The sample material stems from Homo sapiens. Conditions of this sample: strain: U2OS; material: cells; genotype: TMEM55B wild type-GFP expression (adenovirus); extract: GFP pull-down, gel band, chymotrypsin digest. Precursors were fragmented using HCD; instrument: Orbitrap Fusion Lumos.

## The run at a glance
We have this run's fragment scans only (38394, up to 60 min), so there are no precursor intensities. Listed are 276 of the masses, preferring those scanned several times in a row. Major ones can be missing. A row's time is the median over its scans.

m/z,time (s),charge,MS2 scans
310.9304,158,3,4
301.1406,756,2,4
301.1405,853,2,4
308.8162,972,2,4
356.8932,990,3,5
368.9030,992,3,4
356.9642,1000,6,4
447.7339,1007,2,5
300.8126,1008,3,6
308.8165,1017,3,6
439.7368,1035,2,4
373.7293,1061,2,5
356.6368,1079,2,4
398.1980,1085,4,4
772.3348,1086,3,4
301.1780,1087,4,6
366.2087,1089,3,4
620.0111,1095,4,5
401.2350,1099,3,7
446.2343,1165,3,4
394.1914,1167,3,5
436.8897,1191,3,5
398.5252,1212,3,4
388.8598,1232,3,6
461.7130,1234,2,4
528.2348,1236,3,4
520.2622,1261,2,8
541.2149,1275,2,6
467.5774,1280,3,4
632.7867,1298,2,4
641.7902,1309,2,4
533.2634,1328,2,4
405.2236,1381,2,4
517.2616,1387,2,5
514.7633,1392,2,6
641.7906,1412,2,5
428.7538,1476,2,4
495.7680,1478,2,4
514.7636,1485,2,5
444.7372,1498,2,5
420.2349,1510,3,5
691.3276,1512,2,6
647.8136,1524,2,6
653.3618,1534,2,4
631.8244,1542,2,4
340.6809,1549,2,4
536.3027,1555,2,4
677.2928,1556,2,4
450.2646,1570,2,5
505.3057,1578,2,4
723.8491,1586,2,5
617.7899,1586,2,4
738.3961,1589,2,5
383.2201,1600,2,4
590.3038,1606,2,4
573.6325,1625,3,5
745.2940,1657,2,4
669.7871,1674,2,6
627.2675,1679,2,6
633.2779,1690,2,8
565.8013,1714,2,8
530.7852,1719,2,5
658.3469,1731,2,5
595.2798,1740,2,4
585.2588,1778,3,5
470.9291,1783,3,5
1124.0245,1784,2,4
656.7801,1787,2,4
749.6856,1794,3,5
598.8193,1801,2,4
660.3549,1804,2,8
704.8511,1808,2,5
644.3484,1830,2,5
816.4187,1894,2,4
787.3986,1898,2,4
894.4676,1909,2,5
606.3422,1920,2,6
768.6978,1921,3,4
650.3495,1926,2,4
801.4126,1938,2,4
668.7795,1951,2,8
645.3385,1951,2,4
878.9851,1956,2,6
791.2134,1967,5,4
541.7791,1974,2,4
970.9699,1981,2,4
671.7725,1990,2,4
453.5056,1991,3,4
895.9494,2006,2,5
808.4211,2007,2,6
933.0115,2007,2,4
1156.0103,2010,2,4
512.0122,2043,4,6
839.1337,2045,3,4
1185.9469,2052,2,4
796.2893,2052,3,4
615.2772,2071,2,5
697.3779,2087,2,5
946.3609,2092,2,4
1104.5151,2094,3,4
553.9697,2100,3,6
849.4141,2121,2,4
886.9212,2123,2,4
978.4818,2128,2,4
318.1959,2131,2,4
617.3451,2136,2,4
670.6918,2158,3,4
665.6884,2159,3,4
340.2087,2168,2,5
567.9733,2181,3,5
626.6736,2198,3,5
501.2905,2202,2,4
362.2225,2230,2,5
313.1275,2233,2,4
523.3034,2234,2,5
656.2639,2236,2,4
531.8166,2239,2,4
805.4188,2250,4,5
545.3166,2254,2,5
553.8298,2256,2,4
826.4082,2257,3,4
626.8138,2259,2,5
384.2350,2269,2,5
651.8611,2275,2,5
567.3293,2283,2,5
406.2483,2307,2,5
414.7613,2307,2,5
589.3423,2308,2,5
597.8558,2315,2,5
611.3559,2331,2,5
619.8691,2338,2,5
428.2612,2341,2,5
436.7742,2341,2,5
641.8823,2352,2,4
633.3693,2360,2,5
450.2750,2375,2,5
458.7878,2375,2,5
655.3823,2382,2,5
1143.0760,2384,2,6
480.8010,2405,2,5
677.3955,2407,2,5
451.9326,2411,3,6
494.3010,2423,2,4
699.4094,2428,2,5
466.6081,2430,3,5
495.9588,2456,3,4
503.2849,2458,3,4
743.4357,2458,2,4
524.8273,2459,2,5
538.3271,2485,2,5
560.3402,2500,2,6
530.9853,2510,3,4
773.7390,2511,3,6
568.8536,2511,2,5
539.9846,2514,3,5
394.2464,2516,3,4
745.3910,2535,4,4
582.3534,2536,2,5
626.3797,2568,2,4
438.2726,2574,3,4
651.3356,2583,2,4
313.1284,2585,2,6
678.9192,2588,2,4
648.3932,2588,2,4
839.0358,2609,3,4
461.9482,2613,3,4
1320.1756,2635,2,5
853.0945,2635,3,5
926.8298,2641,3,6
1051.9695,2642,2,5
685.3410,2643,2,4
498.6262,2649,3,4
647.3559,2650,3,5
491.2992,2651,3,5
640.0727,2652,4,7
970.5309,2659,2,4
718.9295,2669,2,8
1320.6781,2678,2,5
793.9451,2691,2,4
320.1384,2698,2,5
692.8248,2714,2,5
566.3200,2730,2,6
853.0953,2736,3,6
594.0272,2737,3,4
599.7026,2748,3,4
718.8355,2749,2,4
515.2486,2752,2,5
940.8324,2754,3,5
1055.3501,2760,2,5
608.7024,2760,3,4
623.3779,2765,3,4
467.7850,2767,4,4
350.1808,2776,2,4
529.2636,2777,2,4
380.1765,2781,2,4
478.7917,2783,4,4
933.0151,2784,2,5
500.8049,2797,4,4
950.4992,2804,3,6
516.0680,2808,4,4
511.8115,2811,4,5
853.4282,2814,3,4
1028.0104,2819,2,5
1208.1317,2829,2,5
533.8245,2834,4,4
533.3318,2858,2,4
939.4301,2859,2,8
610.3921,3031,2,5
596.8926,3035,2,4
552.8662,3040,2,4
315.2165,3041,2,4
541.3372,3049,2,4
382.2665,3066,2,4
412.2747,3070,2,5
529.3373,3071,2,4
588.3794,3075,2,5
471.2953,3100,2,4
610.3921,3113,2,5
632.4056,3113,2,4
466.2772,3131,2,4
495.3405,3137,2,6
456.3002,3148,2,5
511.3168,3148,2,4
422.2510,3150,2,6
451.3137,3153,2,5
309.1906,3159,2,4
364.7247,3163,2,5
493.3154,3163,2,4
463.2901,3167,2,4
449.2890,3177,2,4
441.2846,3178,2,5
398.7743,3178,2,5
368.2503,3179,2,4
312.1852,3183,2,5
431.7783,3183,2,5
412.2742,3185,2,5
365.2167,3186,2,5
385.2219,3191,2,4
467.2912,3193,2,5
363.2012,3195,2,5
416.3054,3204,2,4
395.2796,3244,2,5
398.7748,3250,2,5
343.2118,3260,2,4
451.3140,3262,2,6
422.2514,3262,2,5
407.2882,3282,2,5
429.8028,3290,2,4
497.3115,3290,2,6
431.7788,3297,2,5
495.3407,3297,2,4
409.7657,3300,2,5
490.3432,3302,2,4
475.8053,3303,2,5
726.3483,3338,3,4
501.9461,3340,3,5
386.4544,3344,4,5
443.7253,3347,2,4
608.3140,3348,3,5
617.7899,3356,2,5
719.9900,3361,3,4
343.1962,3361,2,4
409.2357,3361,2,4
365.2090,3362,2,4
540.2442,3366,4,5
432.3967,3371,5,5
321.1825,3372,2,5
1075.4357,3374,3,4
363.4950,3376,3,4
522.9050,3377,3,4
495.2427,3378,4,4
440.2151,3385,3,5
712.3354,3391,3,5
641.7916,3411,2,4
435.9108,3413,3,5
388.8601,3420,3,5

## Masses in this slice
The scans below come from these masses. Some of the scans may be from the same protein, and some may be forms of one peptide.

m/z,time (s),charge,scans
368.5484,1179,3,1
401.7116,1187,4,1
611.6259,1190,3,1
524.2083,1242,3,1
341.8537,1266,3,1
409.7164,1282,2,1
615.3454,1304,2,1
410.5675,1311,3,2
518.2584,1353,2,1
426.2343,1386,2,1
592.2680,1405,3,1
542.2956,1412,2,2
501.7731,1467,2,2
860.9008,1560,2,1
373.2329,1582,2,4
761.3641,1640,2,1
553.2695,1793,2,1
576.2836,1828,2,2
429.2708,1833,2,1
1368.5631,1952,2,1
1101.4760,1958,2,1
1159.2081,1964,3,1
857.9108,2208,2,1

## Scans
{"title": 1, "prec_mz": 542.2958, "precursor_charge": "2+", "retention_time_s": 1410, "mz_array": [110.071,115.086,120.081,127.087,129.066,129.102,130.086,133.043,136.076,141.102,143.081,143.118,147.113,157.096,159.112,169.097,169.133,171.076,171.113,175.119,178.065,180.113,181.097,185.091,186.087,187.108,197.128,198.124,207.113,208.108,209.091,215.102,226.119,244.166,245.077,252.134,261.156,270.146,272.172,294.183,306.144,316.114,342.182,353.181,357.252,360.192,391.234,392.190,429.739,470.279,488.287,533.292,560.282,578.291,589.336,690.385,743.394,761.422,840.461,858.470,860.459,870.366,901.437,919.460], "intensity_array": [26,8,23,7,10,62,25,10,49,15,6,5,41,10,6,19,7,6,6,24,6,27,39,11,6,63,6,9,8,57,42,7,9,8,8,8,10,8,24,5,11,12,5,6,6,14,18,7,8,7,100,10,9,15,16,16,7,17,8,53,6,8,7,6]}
First choice: QPPATTPPFK (0.99)
Marked peaks: 488.287 y4, 129.102 y1-H2O, 208.108 b2-H2O, 858.470 y8, 209.091 b2-NH3, 147.113 y1, 130.086 y1-NH3, 120.081 immonium F, 169.097 int. PA, 391.234 y3, 761.422 y7, 589.336 y5, 690.385 y6, 141.102 int. PA-CO, 578.291 b6-H2O, 306.144 b3-NH3, 533.292 prec-H2O(2+), 226.119 b2, 198.124 a2, 252.134 int. PAT-H2O, 429.739 y8(2+), 270.146 int. PAT, 840.461 y8-H2O, 470.279 y4-H2O, 919.460 b9-H2O, 294.183 y2, 342.182 int. PPF

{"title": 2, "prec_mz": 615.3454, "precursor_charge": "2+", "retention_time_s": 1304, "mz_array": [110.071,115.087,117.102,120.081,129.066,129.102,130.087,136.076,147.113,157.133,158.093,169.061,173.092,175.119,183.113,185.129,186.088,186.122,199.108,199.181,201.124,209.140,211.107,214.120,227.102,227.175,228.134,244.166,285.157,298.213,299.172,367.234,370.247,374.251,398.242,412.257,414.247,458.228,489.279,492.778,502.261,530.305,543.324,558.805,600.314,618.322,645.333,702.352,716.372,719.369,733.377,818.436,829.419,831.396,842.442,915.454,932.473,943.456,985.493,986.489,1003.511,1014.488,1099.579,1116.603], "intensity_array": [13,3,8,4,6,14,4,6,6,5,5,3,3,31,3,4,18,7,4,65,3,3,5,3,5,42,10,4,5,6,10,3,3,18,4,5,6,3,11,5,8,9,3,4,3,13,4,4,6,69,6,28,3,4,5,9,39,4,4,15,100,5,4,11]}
First choice: ILANVTEDAKR (0.99)
Marked peaks: 1003.511 y9, 719.369 y6, 199.181 a2, 227.175 b2, 932.473 y8, 175.119 y1, 818.436 y7, 186.088 int. AN, 374.251 y3, 986.489 y9-NH3, 618.322 y5, 1116.603 y10, 489.279 y4, 299.172 int. LAN, 915.454 y8-NH3, 502.261 y9(2+), 186.122 int. NV-CO, 298.213 b3, 285.157 int. ANV, 412.257 b4, 157.133 int. LA-CO, 158.093 y1-NH3, 185.129 int. LA, 398.242 int. LANV, 558.805 y10(2+), 1099.579 y10-NH3, 183.113 int. VT-H2O, 214.120 int. NV, 201.124 int. VT, 458.228 y8-NH3(2+), 600.314 y5-H2O

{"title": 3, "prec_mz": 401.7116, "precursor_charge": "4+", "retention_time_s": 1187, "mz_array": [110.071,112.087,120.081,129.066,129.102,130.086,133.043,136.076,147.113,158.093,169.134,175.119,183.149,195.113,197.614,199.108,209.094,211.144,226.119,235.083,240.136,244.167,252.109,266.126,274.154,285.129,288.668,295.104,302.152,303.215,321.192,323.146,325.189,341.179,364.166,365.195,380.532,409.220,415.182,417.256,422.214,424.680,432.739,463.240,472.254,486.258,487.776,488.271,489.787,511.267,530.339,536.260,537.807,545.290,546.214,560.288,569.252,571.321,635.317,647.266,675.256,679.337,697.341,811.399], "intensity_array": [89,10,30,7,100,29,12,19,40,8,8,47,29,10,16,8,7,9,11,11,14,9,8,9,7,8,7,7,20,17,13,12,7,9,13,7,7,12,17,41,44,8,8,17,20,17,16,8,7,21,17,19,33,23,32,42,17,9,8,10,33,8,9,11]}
First choice: VKEEPPINHPVGC(+57.02)K (0.99)
Marked peaks: 129.102 y1-H2O, 110.071 immonium H, 560.288 y5, 147.113 y1, 130.086 y1-NH3, 511.267 y9(2+), 486.258 b4, 463.240 y4, 364.166 y3, 133.043 immonium C(cam), 811.399 y7, 697.341 y6, 341.179 y9(3+), 211.144 b2-NH3, 365.195 int. INH, 325.189 int. PIN

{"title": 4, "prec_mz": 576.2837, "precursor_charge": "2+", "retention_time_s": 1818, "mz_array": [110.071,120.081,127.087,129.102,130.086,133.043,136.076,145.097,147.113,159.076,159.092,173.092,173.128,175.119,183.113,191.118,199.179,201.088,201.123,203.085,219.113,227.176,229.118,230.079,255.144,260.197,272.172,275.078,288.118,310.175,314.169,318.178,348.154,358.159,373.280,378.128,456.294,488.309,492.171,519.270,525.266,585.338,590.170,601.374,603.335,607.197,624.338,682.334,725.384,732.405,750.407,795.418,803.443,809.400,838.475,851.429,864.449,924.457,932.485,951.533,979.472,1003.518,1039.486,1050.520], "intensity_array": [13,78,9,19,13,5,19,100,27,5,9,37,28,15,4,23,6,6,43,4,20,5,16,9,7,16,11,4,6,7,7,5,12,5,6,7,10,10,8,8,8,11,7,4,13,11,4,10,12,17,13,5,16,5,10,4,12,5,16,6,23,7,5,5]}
First choice: TADNFN(+0.98)DILK (0.99)
Marked peaks: 145.097 a2, 120.081 immonium F, 201.123 int. DI-CO, 173.092 b2, 147.113 y1, 979.472 y8, 129.102 y1-H2O, 260.197 y2, 229.118 int. DI, 750.407 y6, 603.335 y5, 130.086 y1-NH3, 864.449 y7, 488.309 y4, 230.079 int. DN, 492.171 int. DNFN(+0.98), 378.128 int. FN(+0.98)D, 288.118 b3, 199.179 int. IL-CO, 373.280 y3, 1050.520 y9, 227.176 int. IL

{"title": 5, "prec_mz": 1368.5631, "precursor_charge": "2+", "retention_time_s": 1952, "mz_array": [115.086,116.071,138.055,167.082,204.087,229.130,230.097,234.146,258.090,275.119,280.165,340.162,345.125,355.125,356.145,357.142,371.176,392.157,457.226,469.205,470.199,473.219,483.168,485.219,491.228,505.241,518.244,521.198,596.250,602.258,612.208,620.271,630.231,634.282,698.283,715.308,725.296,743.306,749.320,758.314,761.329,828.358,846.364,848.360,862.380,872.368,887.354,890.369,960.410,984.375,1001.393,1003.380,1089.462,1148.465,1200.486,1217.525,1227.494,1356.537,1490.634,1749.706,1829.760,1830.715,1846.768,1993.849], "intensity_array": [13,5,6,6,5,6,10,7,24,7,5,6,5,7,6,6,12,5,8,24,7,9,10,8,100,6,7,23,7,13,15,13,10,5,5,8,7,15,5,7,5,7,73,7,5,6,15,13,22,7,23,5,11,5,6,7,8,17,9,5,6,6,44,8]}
First choice: EEGGPC(+57.02)LFPGSDSWQENPEEPC(+57.02)SK (0.99)
Marked peaks: 491.228 y4, 846.364 y7, 1846.768 y16, 258.090 int. PC(+57.02), 469.205 int. QENP, 960.410 y8, 743.306 b7, 612.208 b6-H2O, 620.271 y5, 890.369 b8, 602.258 y5-H2O, 371.176 int. PC(+57.02)L, 1089.462 y9, 230.097 int. PC(+57.02)-CO, 630.231 b6, 1490.634 y12, 473.219 y4-H2O, 1993.849 y17, 715.308 a7, 725.296 b7-H2O, 355.125 b4-H2O, 234.146 y2, 518.244 int. PC(+57.02)LF, 828.358 y7-H2O, 1217.525 y10, 356.145 int. PEE, 872.368 b8-H2O, 1829.760 y16-NH3, 357.142 int. PGSD, 1200.486 y10-NH3, 862.380 a8, 1749.706 y15, 749.320 y6, 345.125 int. PC(+57.02)S

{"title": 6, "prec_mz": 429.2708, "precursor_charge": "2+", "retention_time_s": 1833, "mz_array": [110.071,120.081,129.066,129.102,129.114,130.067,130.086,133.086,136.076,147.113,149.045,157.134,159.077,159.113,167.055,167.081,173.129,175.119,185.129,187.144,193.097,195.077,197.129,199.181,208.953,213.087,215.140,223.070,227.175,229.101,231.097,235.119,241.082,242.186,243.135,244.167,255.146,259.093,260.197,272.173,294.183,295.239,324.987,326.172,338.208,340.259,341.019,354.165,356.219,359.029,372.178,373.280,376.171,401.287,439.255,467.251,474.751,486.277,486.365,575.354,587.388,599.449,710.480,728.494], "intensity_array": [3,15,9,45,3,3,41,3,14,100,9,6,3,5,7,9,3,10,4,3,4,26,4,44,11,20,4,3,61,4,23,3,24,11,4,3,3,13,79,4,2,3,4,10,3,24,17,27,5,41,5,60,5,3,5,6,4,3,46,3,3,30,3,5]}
First choice: EELLLLK (0.50); else EEILLIK (0.50)
Marked peaks (first sequence): 147.113 y1, 260.197 y2, 227.175 int. LL, 373.280 y3, 486.365 y4, 129.102 y1-H2O, 199.181 int. LL-CO, 130.086 y1-NH3, 599.449 y5, 354.165 b3-H2O, 241.082 b2-H2O, 340.259 int. LLL, 231.097 a2, 259.093 b2, 242.186 y2-H2O, 467.251 b4-H2O, 728.494 y6, 356.219 int. ELL, 372.178 b3, 215.140 int. EL-CO, 243.135 int. EL, 710.480 y6-H2O, 338.208 int. ELL-H2O

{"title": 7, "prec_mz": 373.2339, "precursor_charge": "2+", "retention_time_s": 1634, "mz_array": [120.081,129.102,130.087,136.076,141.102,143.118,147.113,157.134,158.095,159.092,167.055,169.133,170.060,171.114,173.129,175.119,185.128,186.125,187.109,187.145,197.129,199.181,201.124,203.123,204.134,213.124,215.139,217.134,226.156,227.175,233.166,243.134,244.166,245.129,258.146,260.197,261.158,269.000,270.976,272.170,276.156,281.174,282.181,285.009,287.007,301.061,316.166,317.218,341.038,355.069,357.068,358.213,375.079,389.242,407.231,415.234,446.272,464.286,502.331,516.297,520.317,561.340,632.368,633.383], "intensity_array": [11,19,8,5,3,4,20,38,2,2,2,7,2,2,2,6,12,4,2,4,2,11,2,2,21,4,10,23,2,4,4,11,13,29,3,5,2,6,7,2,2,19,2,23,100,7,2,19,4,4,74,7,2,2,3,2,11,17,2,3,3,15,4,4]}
First choice: LAPFLGK (0.99)
Marked peaks: 157.134 a2, 204.134 y2, 147.113 y1, 317.218 y3, 129.102 y1-H2O, 281.174 y5(2+), 464.286 y4, 561.340 y5, 185.128 b2, 120.081 immonium F, 130.087 y1-NH3, 358.213 int. PFL, 186.125 y2-H2O, 316.166 int. APF, 415.234 int. PFLG, 187.109 y2-NH3, 282.181 b3

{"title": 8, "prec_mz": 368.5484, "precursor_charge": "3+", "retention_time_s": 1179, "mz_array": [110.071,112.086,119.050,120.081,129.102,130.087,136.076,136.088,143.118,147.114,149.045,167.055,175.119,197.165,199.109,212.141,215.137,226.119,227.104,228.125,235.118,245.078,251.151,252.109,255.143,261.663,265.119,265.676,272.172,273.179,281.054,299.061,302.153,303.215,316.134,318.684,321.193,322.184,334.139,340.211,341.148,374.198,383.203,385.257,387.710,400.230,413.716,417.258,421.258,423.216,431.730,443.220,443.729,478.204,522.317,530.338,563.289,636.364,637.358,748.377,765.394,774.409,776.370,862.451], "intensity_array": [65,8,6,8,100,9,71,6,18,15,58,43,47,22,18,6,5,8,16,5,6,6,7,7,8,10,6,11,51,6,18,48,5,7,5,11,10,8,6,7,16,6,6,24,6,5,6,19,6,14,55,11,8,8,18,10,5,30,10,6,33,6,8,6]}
First choice: KLPENHLPR (0.99)
Marked peaks: 110.071 immonium H, 431.730 y7(2+), 272.172 y2, 175.119 y1, 765.394 y6, 636.364 y5, 385.257 y3, 522.317 y4, 341.148 int. PEN, 423.216 y7-NH3(2+), 318.684 y5(2+), 261.663 y4(2+), 112.086 immonium R-NH3, 255.143 y2-NH3, 478.204 int. PENH, 383.203 y6(2+), 862.451 y7, 748.377 y6-NH3, 374.198 y6-H2O(2+)

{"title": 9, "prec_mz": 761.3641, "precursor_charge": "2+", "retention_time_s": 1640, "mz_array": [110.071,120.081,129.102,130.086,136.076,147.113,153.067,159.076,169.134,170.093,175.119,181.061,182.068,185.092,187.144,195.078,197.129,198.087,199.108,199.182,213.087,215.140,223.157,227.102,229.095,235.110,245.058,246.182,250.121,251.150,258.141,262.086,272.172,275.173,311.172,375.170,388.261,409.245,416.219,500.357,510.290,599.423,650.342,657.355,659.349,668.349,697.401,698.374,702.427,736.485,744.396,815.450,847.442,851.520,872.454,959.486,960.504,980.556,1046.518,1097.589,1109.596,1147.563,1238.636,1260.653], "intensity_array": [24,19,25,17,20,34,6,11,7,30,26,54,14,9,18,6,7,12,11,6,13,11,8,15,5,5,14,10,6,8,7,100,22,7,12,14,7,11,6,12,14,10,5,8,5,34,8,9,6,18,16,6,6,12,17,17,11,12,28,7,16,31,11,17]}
First choice: NM(+15.99)LTSSGASFTYVK (0.99)
Marked peaks: 262.086 b2, 147.113 y1, 1147.563 y11, 1046.518 y10, 129.102 y1-H2O, 136.076 immonium Y, 120.081 immonium F, 872.454 y8, 1260.653 y12, 130.086 y1-NH3, 959.486 y9, 744.396 y6, 510.290 y4, 245.058 b2-NH3, 375.170 b3, 198.087 b2-CH4SO, 311.172 b3-CH4SO, 409.245 y3, 246.182 y2, 657.355 y5

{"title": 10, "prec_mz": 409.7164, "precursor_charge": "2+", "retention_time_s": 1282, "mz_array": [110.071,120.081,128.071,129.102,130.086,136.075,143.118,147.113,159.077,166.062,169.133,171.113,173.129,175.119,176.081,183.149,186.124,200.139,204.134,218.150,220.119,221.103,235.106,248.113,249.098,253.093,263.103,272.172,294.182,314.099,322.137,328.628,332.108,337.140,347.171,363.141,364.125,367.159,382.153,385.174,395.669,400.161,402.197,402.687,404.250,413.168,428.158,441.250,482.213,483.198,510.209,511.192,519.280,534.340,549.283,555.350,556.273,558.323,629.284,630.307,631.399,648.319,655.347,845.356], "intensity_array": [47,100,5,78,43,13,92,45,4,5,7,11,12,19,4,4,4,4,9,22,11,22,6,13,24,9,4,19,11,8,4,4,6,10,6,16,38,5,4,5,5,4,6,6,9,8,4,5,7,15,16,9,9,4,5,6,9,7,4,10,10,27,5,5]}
First choice: GLEDSVAK (0.99)
Marked peaks: 143.118 a2, 129.102 y1-H2O, 147.113 y1, 130.086 y1-NH3, 648.319 y6, 218.150 y2, 171.113 b2, 630.307 y6-H2O, 519.280 y5, 404.250 y4, 314.099 int. EDS-H2O, 332.108 int. EDS, 200.139 y2-H2O

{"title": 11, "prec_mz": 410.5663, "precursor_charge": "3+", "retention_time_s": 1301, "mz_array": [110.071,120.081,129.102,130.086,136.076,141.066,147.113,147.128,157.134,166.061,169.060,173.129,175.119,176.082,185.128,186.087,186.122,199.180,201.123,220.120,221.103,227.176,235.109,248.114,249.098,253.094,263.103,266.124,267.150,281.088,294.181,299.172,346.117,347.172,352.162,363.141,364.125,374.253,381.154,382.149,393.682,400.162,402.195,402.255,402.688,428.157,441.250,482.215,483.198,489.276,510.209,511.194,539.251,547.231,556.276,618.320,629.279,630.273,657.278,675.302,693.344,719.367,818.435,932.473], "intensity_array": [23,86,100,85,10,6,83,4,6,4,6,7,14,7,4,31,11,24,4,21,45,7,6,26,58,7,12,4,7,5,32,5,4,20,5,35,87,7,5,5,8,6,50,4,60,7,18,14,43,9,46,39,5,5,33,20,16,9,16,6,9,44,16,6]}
Same neutral mass as scan 2, in a different charge state and at about the same time. The peaks in common include scan 2's b2, y1, y3, y4, y5, y6, y7 and y8.
First choice: ILANVTEDAKR (0.90)
Marked peaks: 719.367 y6, 199.180 a2, 618.320 y5, 818.435 y7, 175.119 y1, 489.276 y4, 374.253 y3, 227.176 b2, 932.473 y8

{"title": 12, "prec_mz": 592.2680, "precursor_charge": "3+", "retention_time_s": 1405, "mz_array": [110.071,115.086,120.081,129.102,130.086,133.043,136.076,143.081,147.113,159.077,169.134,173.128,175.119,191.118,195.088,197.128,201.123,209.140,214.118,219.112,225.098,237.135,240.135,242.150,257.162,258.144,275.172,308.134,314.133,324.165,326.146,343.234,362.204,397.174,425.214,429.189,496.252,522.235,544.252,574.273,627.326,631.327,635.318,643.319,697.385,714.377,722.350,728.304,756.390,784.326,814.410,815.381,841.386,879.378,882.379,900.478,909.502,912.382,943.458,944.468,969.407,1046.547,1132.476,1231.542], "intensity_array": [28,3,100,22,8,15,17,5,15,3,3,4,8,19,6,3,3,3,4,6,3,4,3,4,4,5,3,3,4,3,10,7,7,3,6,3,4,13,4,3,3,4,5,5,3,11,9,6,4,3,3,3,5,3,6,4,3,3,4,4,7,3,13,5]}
First choice: FATSHVYSC(+57.02)SLC(+57.02)SQK (0.99)
Marked peaks: 120.081 immonium F, 110.071 immonium H, 129.102 y1-H2O, 191.118 a2, 136.076 immonium Y, 147.113 y1, 133.043 immonium C(cam), 1132.476 y9, 522.235 y4, 326.146 int. TSH, 722.350 y6, 130.086 y1-NH3, 969.407 y8, 362.204 y3, 219.112 b2, 882.379 y7, 425.214 int. TSHV, 258.144 y2-NH3, 1231.542 y10, 635.318 y5, 643.319 b6, 544.252 b5, 257.162 y2-H2O, 173.128 int. SL-CO, 237.135 int. HV, 225.098 int. SH, 275.172 y2, 308.134 int. TSH-H2O, 324.165 int. SHV, 209.140 int. HV-CO, 201.123 int. SL

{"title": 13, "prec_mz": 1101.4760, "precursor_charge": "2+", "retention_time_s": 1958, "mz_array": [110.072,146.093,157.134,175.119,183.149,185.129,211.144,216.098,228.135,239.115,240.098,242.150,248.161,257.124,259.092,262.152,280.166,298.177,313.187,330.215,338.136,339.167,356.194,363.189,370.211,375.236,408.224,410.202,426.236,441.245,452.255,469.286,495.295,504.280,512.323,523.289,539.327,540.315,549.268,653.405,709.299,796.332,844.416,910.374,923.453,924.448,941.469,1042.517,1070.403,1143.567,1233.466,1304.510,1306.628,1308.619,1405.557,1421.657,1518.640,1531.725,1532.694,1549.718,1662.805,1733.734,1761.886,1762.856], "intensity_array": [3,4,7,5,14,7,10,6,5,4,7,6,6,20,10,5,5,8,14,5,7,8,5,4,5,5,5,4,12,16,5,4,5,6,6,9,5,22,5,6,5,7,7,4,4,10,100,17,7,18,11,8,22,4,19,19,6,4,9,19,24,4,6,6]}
First choice: EEPLSQITAYC(+57.02)NSC(+57.02)WDTK (0.99)
Marked peaks: 1405.557 y11, 1233.466 y9, 259.092 b2, 1304.510 y10, 1070.403 y8, 338.136 b3-H2O, 796.332 y6, 1518.640 y12, 248.161 y2, 709.299 y5, 549.268 y4, 363.189 y3, 1733.734 y14, 910.374 y7
Looks chimeric with: ALQQVIQDYTTPPNEELSR [z=2] - 175.119 y1, 185.129 b2, 262.152 y2, 313.187 b3, 375.236 y3, 441.245 b4, 504.280 y4, 540.315 b5, 653.405 b6, 844.416 y7, 941.469 y8, 1042.517 y9, 1143.567 y10, 1306.628 y11, 1421.657 y12, 1549.718 y13, 1662.805 y14

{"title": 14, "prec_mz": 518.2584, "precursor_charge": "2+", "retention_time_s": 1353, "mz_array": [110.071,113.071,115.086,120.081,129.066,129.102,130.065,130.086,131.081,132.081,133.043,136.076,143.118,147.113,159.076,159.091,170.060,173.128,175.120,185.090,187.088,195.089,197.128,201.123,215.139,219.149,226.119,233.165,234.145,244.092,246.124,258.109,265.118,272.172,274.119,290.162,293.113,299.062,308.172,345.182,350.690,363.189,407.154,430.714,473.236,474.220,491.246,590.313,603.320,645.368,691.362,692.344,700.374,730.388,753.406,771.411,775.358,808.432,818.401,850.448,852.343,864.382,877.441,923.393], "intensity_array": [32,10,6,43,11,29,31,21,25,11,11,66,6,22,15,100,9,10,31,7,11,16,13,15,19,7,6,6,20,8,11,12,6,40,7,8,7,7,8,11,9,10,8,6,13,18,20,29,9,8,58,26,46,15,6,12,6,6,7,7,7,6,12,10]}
First choice: ASWTVQESK (0.99)
Marked peaks: 159.091 immonium W, 691.362 y6, 129.102 y1-H2O, 590.313 y5, 131.081 a2, 147.113 y1, 130.086 y1-NH3, 234.145 y2, 491.246 y4, 474.220 y4-NH3, 159.076 b2, 473.236 y4-H2O, 877.441 y7, 246.124 y4(2+), 363.189 y3, 430.714 y7-NH3(2+)

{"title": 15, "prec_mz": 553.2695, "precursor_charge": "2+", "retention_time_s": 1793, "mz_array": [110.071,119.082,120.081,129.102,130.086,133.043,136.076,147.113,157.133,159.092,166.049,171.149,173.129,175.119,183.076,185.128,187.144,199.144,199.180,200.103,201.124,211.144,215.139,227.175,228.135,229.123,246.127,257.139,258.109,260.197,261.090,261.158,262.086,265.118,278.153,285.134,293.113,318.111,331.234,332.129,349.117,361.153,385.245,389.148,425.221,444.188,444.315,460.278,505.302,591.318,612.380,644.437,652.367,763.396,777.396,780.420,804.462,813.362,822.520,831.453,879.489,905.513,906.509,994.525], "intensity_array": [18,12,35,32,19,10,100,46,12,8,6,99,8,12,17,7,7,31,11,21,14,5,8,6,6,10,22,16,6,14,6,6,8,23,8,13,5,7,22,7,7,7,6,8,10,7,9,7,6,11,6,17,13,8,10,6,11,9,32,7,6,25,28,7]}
First choice: AQEWMEALK (0.99)
Marked peaks: 147.113 y1, 129.102 y1-H2O, 331.234 y3, 200.103 b2, 130.086 y1-NH3, 183.076 b2-NH3, 260.197 y2, 591.318 y5, 777.396 y6, 159.092 immonium W, 460.278 y4
Looks chimeric with: VVTC(+57.02)SLLALK [z=2] - 199.144 b2, 444.315 y4, 644.437 y6, 804.462 y7, 905.513 y8

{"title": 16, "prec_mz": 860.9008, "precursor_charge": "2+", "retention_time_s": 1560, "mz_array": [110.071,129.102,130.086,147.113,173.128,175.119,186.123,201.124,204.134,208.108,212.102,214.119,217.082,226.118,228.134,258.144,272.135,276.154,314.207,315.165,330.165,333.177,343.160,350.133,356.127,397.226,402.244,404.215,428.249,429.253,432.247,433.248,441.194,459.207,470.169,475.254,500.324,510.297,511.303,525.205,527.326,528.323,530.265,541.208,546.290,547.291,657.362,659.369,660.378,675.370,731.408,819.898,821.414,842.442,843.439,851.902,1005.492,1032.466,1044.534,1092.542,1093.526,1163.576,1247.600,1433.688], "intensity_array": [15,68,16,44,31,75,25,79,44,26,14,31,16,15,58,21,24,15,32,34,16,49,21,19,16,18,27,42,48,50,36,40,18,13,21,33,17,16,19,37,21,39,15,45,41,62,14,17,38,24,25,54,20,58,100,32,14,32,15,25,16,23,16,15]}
First choice: QPM(+15.99)NAASGAAMSLAGAEK (0.99)
Marked peaks: 129.102 y1-H2O, 541.208 b5-NH3, 147.113 y1, 404.215 y4, 475.254 y5, 851.902 prec-H2O(2+), 208.108 b2-H2O, 1092.542 y12, 675.370 y7, 1163.576 y13, 470.169 b4-NH3, 258.144 y2-H2O, 330.165 y3-NH3, 130.086 y1-NH3, 356.127 b3-NH3, 276.154 y2, 226.118 b2, 657.362 y7-H2O, 1005.492 y11

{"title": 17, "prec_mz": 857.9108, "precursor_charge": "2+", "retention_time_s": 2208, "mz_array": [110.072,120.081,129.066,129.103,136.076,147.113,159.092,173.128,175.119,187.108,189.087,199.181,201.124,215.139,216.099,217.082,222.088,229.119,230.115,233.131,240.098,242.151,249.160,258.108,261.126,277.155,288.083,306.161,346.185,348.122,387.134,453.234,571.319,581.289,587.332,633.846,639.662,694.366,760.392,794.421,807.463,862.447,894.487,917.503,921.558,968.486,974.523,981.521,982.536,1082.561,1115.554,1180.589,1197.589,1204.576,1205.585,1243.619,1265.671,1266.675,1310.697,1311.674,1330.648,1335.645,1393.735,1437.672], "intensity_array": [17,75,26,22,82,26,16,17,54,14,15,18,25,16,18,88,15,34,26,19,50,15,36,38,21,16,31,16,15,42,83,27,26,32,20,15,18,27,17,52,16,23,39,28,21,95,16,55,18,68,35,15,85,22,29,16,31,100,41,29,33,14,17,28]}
First choice: EQM(+15.99)LDTSSLLQFMR (0.99)
Marked peaks: 1197.589 y10, 387.134 b3-H2O, 120.081 immonium F, 1082.561 y9, 981.521 y8, 175.119 y1, 240.098 b2-H2O, 1310.697 y11, 894.487 y7, 258.108 b2, 581.289 y4, 453.234 y3, 694.366 y5, 230.115 a2, 807.463 y6, 306.161 y2, 1180.589 y10-NH3

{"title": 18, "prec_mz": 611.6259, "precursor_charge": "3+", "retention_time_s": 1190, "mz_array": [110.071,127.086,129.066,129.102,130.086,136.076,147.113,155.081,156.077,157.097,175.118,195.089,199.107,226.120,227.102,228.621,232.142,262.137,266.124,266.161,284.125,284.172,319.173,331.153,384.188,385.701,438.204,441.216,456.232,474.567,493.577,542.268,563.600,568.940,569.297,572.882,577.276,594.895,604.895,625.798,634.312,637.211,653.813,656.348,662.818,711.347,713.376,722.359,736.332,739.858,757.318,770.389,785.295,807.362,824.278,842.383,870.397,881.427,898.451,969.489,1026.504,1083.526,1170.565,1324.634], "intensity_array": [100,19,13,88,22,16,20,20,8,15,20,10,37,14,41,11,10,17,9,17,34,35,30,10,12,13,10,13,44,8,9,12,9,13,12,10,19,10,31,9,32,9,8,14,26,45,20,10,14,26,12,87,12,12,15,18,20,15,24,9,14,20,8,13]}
First choice: GAPEGPGPSGGAQGGSIHSGR (0.99)
Marked peaks: 110.071 immonium H, 770.389 y8, 711.347 y16(2+), 456.232 y4, 227.102 int. PE, 199.107 int. PE-CO, 284.125 int. PEG, 634.312 y14(2+), 319.173 y3, 662.818 y15(2+), 739.858 y17(2+), 898.451 y9, 713.376 y7, 155.081 int. GP, 175.118 y1, 1083.526 y12, 577.276 y13-NH3(2+), 127.086 int. GP-CO, 881.427 y9-NH3, 1026.504 y11, 656.348 y6, 226.120 b3, 1324.634 y15, 129.066 b2, 568.940 y19(3+), 385.701 y8(2+), 441.216 y9-NH3(2+), 807.362 b10, 542.268 y12(2+), 228.621 y4(2+), 232.142 y2, 625.798 y14-NH3(2+), 969.489 y10, 1170.565 y13, 653.813 y15-H2O(2+)

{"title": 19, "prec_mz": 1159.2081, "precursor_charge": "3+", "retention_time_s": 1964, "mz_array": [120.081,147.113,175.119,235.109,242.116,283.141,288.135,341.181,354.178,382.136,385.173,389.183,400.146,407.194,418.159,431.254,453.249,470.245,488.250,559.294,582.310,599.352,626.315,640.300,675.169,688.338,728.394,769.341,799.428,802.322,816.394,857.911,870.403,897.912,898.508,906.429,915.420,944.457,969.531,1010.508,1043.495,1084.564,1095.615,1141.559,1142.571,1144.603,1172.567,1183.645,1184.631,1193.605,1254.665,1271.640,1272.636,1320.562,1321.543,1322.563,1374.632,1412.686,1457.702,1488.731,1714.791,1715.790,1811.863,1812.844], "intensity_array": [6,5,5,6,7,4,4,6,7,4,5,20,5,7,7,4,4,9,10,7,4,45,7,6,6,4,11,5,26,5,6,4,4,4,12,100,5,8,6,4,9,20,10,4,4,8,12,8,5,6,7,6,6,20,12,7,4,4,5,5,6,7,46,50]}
First choice: GGSSEPGTELQTTEQQAGASASM(+15.99)AVDAVAEPANAVK (0.90)
Marked peaks: 599.352 y6, 799.428 y8, 1084.564 y11, 898.508 y9, 728.394 y7, 1183.645 y12, 354.178 int. PANA, 626.315 int. PGTELQ, 1254.665 y13, 418.159 b5, 969.531 y10, 915.420 b10, 1488.731 y15, 400.146 b5-H2O, 147.113 y1, 802.322 b9, 385.173 int. EPGT, 453.249 int. PANAV, 283.141 int. PAN, 431.254 y4
Looks chimeric with: FSATVPPC(+57.02)WVEVQQEQQQR [z=2] - 175.119 y1, 235.109 b2, 407.194 b4, 559.294 y4, 688.338 y5, 816.394 y6, 944.457 y7, 1172.567 y9, 1271.640 y10, 1714.791 y13, 1811.863 y14

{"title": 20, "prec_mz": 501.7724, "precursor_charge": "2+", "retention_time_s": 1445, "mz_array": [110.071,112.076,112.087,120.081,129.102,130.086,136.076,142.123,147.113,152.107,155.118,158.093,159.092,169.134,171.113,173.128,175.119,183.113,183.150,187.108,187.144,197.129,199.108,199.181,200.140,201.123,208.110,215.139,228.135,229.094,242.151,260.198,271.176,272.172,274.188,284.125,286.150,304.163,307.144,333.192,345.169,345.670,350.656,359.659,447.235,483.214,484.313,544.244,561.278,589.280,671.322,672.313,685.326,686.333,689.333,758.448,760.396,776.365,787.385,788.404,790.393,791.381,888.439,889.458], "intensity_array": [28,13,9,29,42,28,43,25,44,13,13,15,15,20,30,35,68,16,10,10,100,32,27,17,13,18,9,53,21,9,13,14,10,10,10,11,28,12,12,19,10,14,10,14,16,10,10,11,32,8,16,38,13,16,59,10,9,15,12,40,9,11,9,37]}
First choice: LTVQNNWK (0.99)
Marked peaks: 187.144 a2, 689.333 y5, 215.139 b2, 147.113 y1, 129.102 y1-H2O, 788.404 y6, 672.313 y5-NH3, 889.458 y7, 197.129 b2-H2O, 561.278 y4, 130.086 y1-NH3, 333.192 y2, 447.235 y3, 159.092 immonium W, 345.169 y5(2+)

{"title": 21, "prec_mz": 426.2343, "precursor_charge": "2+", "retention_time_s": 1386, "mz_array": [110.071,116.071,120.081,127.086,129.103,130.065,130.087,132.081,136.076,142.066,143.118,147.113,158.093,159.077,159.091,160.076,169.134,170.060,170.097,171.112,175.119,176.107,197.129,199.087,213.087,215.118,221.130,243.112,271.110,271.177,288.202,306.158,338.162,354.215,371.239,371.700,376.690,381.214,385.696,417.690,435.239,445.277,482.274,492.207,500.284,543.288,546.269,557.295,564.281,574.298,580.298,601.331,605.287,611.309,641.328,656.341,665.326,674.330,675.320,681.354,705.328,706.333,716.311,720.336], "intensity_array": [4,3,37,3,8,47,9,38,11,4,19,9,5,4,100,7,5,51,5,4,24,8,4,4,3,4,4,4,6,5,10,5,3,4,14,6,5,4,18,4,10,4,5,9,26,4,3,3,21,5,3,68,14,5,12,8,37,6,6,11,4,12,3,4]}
First choice: GLTAQSFK (0.90)
Marked peaks: 120.081 immonium F, 143.118 a2, 681.354 y6, 147.113 y1, 130.087 y1-NH3, 129.103 y1-H2O, 381.214 y3, 171.112 b2, 580.298 y5

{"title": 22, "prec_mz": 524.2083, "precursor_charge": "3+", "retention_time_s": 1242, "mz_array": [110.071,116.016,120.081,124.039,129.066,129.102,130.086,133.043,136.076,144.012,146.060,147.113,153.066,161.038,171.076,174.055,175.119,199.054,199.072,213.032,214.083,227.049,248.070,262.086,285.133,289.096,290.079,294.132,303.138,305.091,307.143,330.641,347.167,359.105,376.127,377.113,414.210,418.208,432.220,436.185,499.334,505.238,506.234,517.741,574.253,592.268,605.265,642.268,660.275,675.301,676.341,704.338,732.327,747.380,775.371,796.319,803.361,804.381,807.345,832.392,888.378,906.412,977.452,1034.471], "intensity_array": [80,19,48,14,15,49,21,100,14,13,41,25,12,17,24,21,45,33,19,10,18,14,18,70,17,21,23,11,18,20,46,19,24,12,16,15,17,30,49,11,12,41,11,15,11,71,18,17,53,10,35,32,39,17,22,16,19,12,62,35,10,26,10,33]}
First choice: C(+57.02)ESC(+57.02)GAVFHSEC(+57.02)K (0.99)
Marked peaks: 133.043 a1, 110.071 immonium H, 262.086 a2, 807.345 y6, 660.275 y5, 129.102 y1-H2O, 120.081 immonium F, 307.143 y2, 1034.471 y9, 906.412 y7, 147.113 y1, 290.079 b2, 130.086 y1-NH3, 289.096 int. C(+57.02)GA, 305.091 int. SC(+57.02)G, 330.641 y5(2+), 248.070 int. SC(+57.02), 285.133 int. FH, 642.268 y5-H2O, 376.127 int. SC(+57.02)GA, 517.741 y9(2+), 129.066 int. GA, 377.113 b3, 359.105 b3-H2O, 436.185 y3, 977.452 y8

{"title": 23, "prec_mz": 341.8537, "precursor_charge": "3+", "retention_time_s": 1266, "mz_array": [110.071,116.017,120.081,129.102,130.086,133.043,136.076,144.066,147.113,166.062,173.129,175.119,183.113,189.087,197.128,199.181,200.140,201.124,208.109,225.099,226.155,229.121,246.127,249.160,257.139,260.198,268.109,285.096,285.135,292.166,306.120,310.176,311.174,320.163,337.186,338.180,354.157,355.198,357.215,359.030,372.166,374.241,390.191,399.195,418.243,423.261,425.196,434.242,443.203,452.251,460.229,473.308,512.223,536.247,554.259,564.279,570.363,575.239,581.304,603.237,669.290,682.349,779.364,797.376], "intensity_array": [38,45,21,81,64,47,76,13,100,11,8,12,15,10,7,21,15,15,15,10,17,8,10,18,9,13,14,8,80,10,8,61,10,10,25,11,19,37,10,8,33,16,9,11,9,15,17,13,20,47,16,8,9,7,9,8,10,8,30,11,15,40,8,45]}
First choice: LLDTYRDK (0.99)
Marked peaks: 147.113 y1, 129.102 y1-H2O, 136.076 immonium Y, 130.086 y1-NH3, 797.376 y6, 682.349 y5, 581.304 y4, 199.181 a2, 399.195 y6(2+), 390.191 y6-H2O(2+), 418.243 y3, 779.364 y6-H2O, 564.279 y4-NH3, 536.247 int. DTYR
Looks chimeric with: KPEPPVNLK [z=3] - 226.155 b2, 260.198 y2, 355.198 b3, 374.241 y3, 452.251 b4, 473.308 y4, 570.363 y5

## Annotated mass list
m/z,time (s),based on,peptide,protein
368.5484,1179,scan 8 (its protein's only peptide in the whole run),KLPENHLPR,TMEM131L (rests on one peptide)
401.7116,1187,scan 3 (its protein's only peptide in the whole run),VKEEPPINHPVGC(+57.02)K,ZNHIT6 (rests on one peptide)
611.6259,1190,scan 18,GAPEGPGPSGGAQGGSIHSGR,SRXN1
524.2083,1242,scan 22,C(+57.02)ESC(+57.02)GAVFHSEC(+57.02)K,PLEKHM3
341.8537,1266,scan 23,LLDTYRDK,RNF213
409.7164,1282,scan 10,GLEDSVAK,RNF213
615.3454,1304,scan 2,ILANVTEDAKR,RNF213
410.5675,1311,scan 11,ILANVTEDAKR,RNF213
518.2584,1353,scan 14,ASWTVQESK,RNF213
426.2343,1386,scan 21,GLTAQSFK,PLEKHM3
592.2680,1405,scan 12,FATSHVYSC(+57.02)SLC(+57.02)SQK,PLEKHM3
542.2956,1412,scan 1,QPPATTPPFK,RNF213
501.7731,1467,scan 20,LTVQNNWK,PLEKHM3
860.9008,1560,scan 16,QPM(+15.99)NAASGAAMSLAGAEK,SLC3A2
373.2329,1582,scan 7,LAPFLGK,PLEKHM3
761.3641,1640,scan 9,NM(+15.99)LTSSGASFTYVK,RNF213
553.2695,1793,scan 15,AQEWMEALK,PLEKHM3
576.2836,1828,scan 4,TADNFN(+0.98)DILK,RNF213
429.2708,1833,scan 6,EELLLLK (I or L uncertain),RNF213 (or a close relative)
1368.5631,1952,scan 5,EEGGPC(+57.02)LFPGSDSWQENPEEPC(+57.02)SK,RNF213
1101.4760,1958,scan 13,EEPLSQITAYC(+57.02)NSC(+57.02)WDTK,RNF213
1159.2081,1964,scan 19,GGSSEPGTELQTTEQQAGASASM(+15.99)AVDAVAEPANAVK,RNF213
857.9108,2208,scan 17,EQM(+15.99)LDTSSLLQFMR,RNF213

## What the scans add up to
- Scans 1, 2, 4, 5, 6, 9, 10, 11, 13, 14, 17, 19 and 23: 12 peptides of E3 ubiquitin-protein ligase RNF213 (RNF213, Q63HN8). These scans cover residues 57-89, 248-283, 298-307, 732-745, 827-834, 921-934, 968-993, 1040-1049, 1070-1080 and 1145-1151 of its 5207 residues. 1 of the peptides could also come from a close relative.
- Scans 7, 12, 15, 20, 21 and 22: 6 peptides of Pleckstrin homology domain-containing family M member 3 (PLEKHM3, Q6ZWE6). These scans cover residues 371-378, 444-452, 506-513, 656-662, 666-680 and 704-716 of its 761 residues.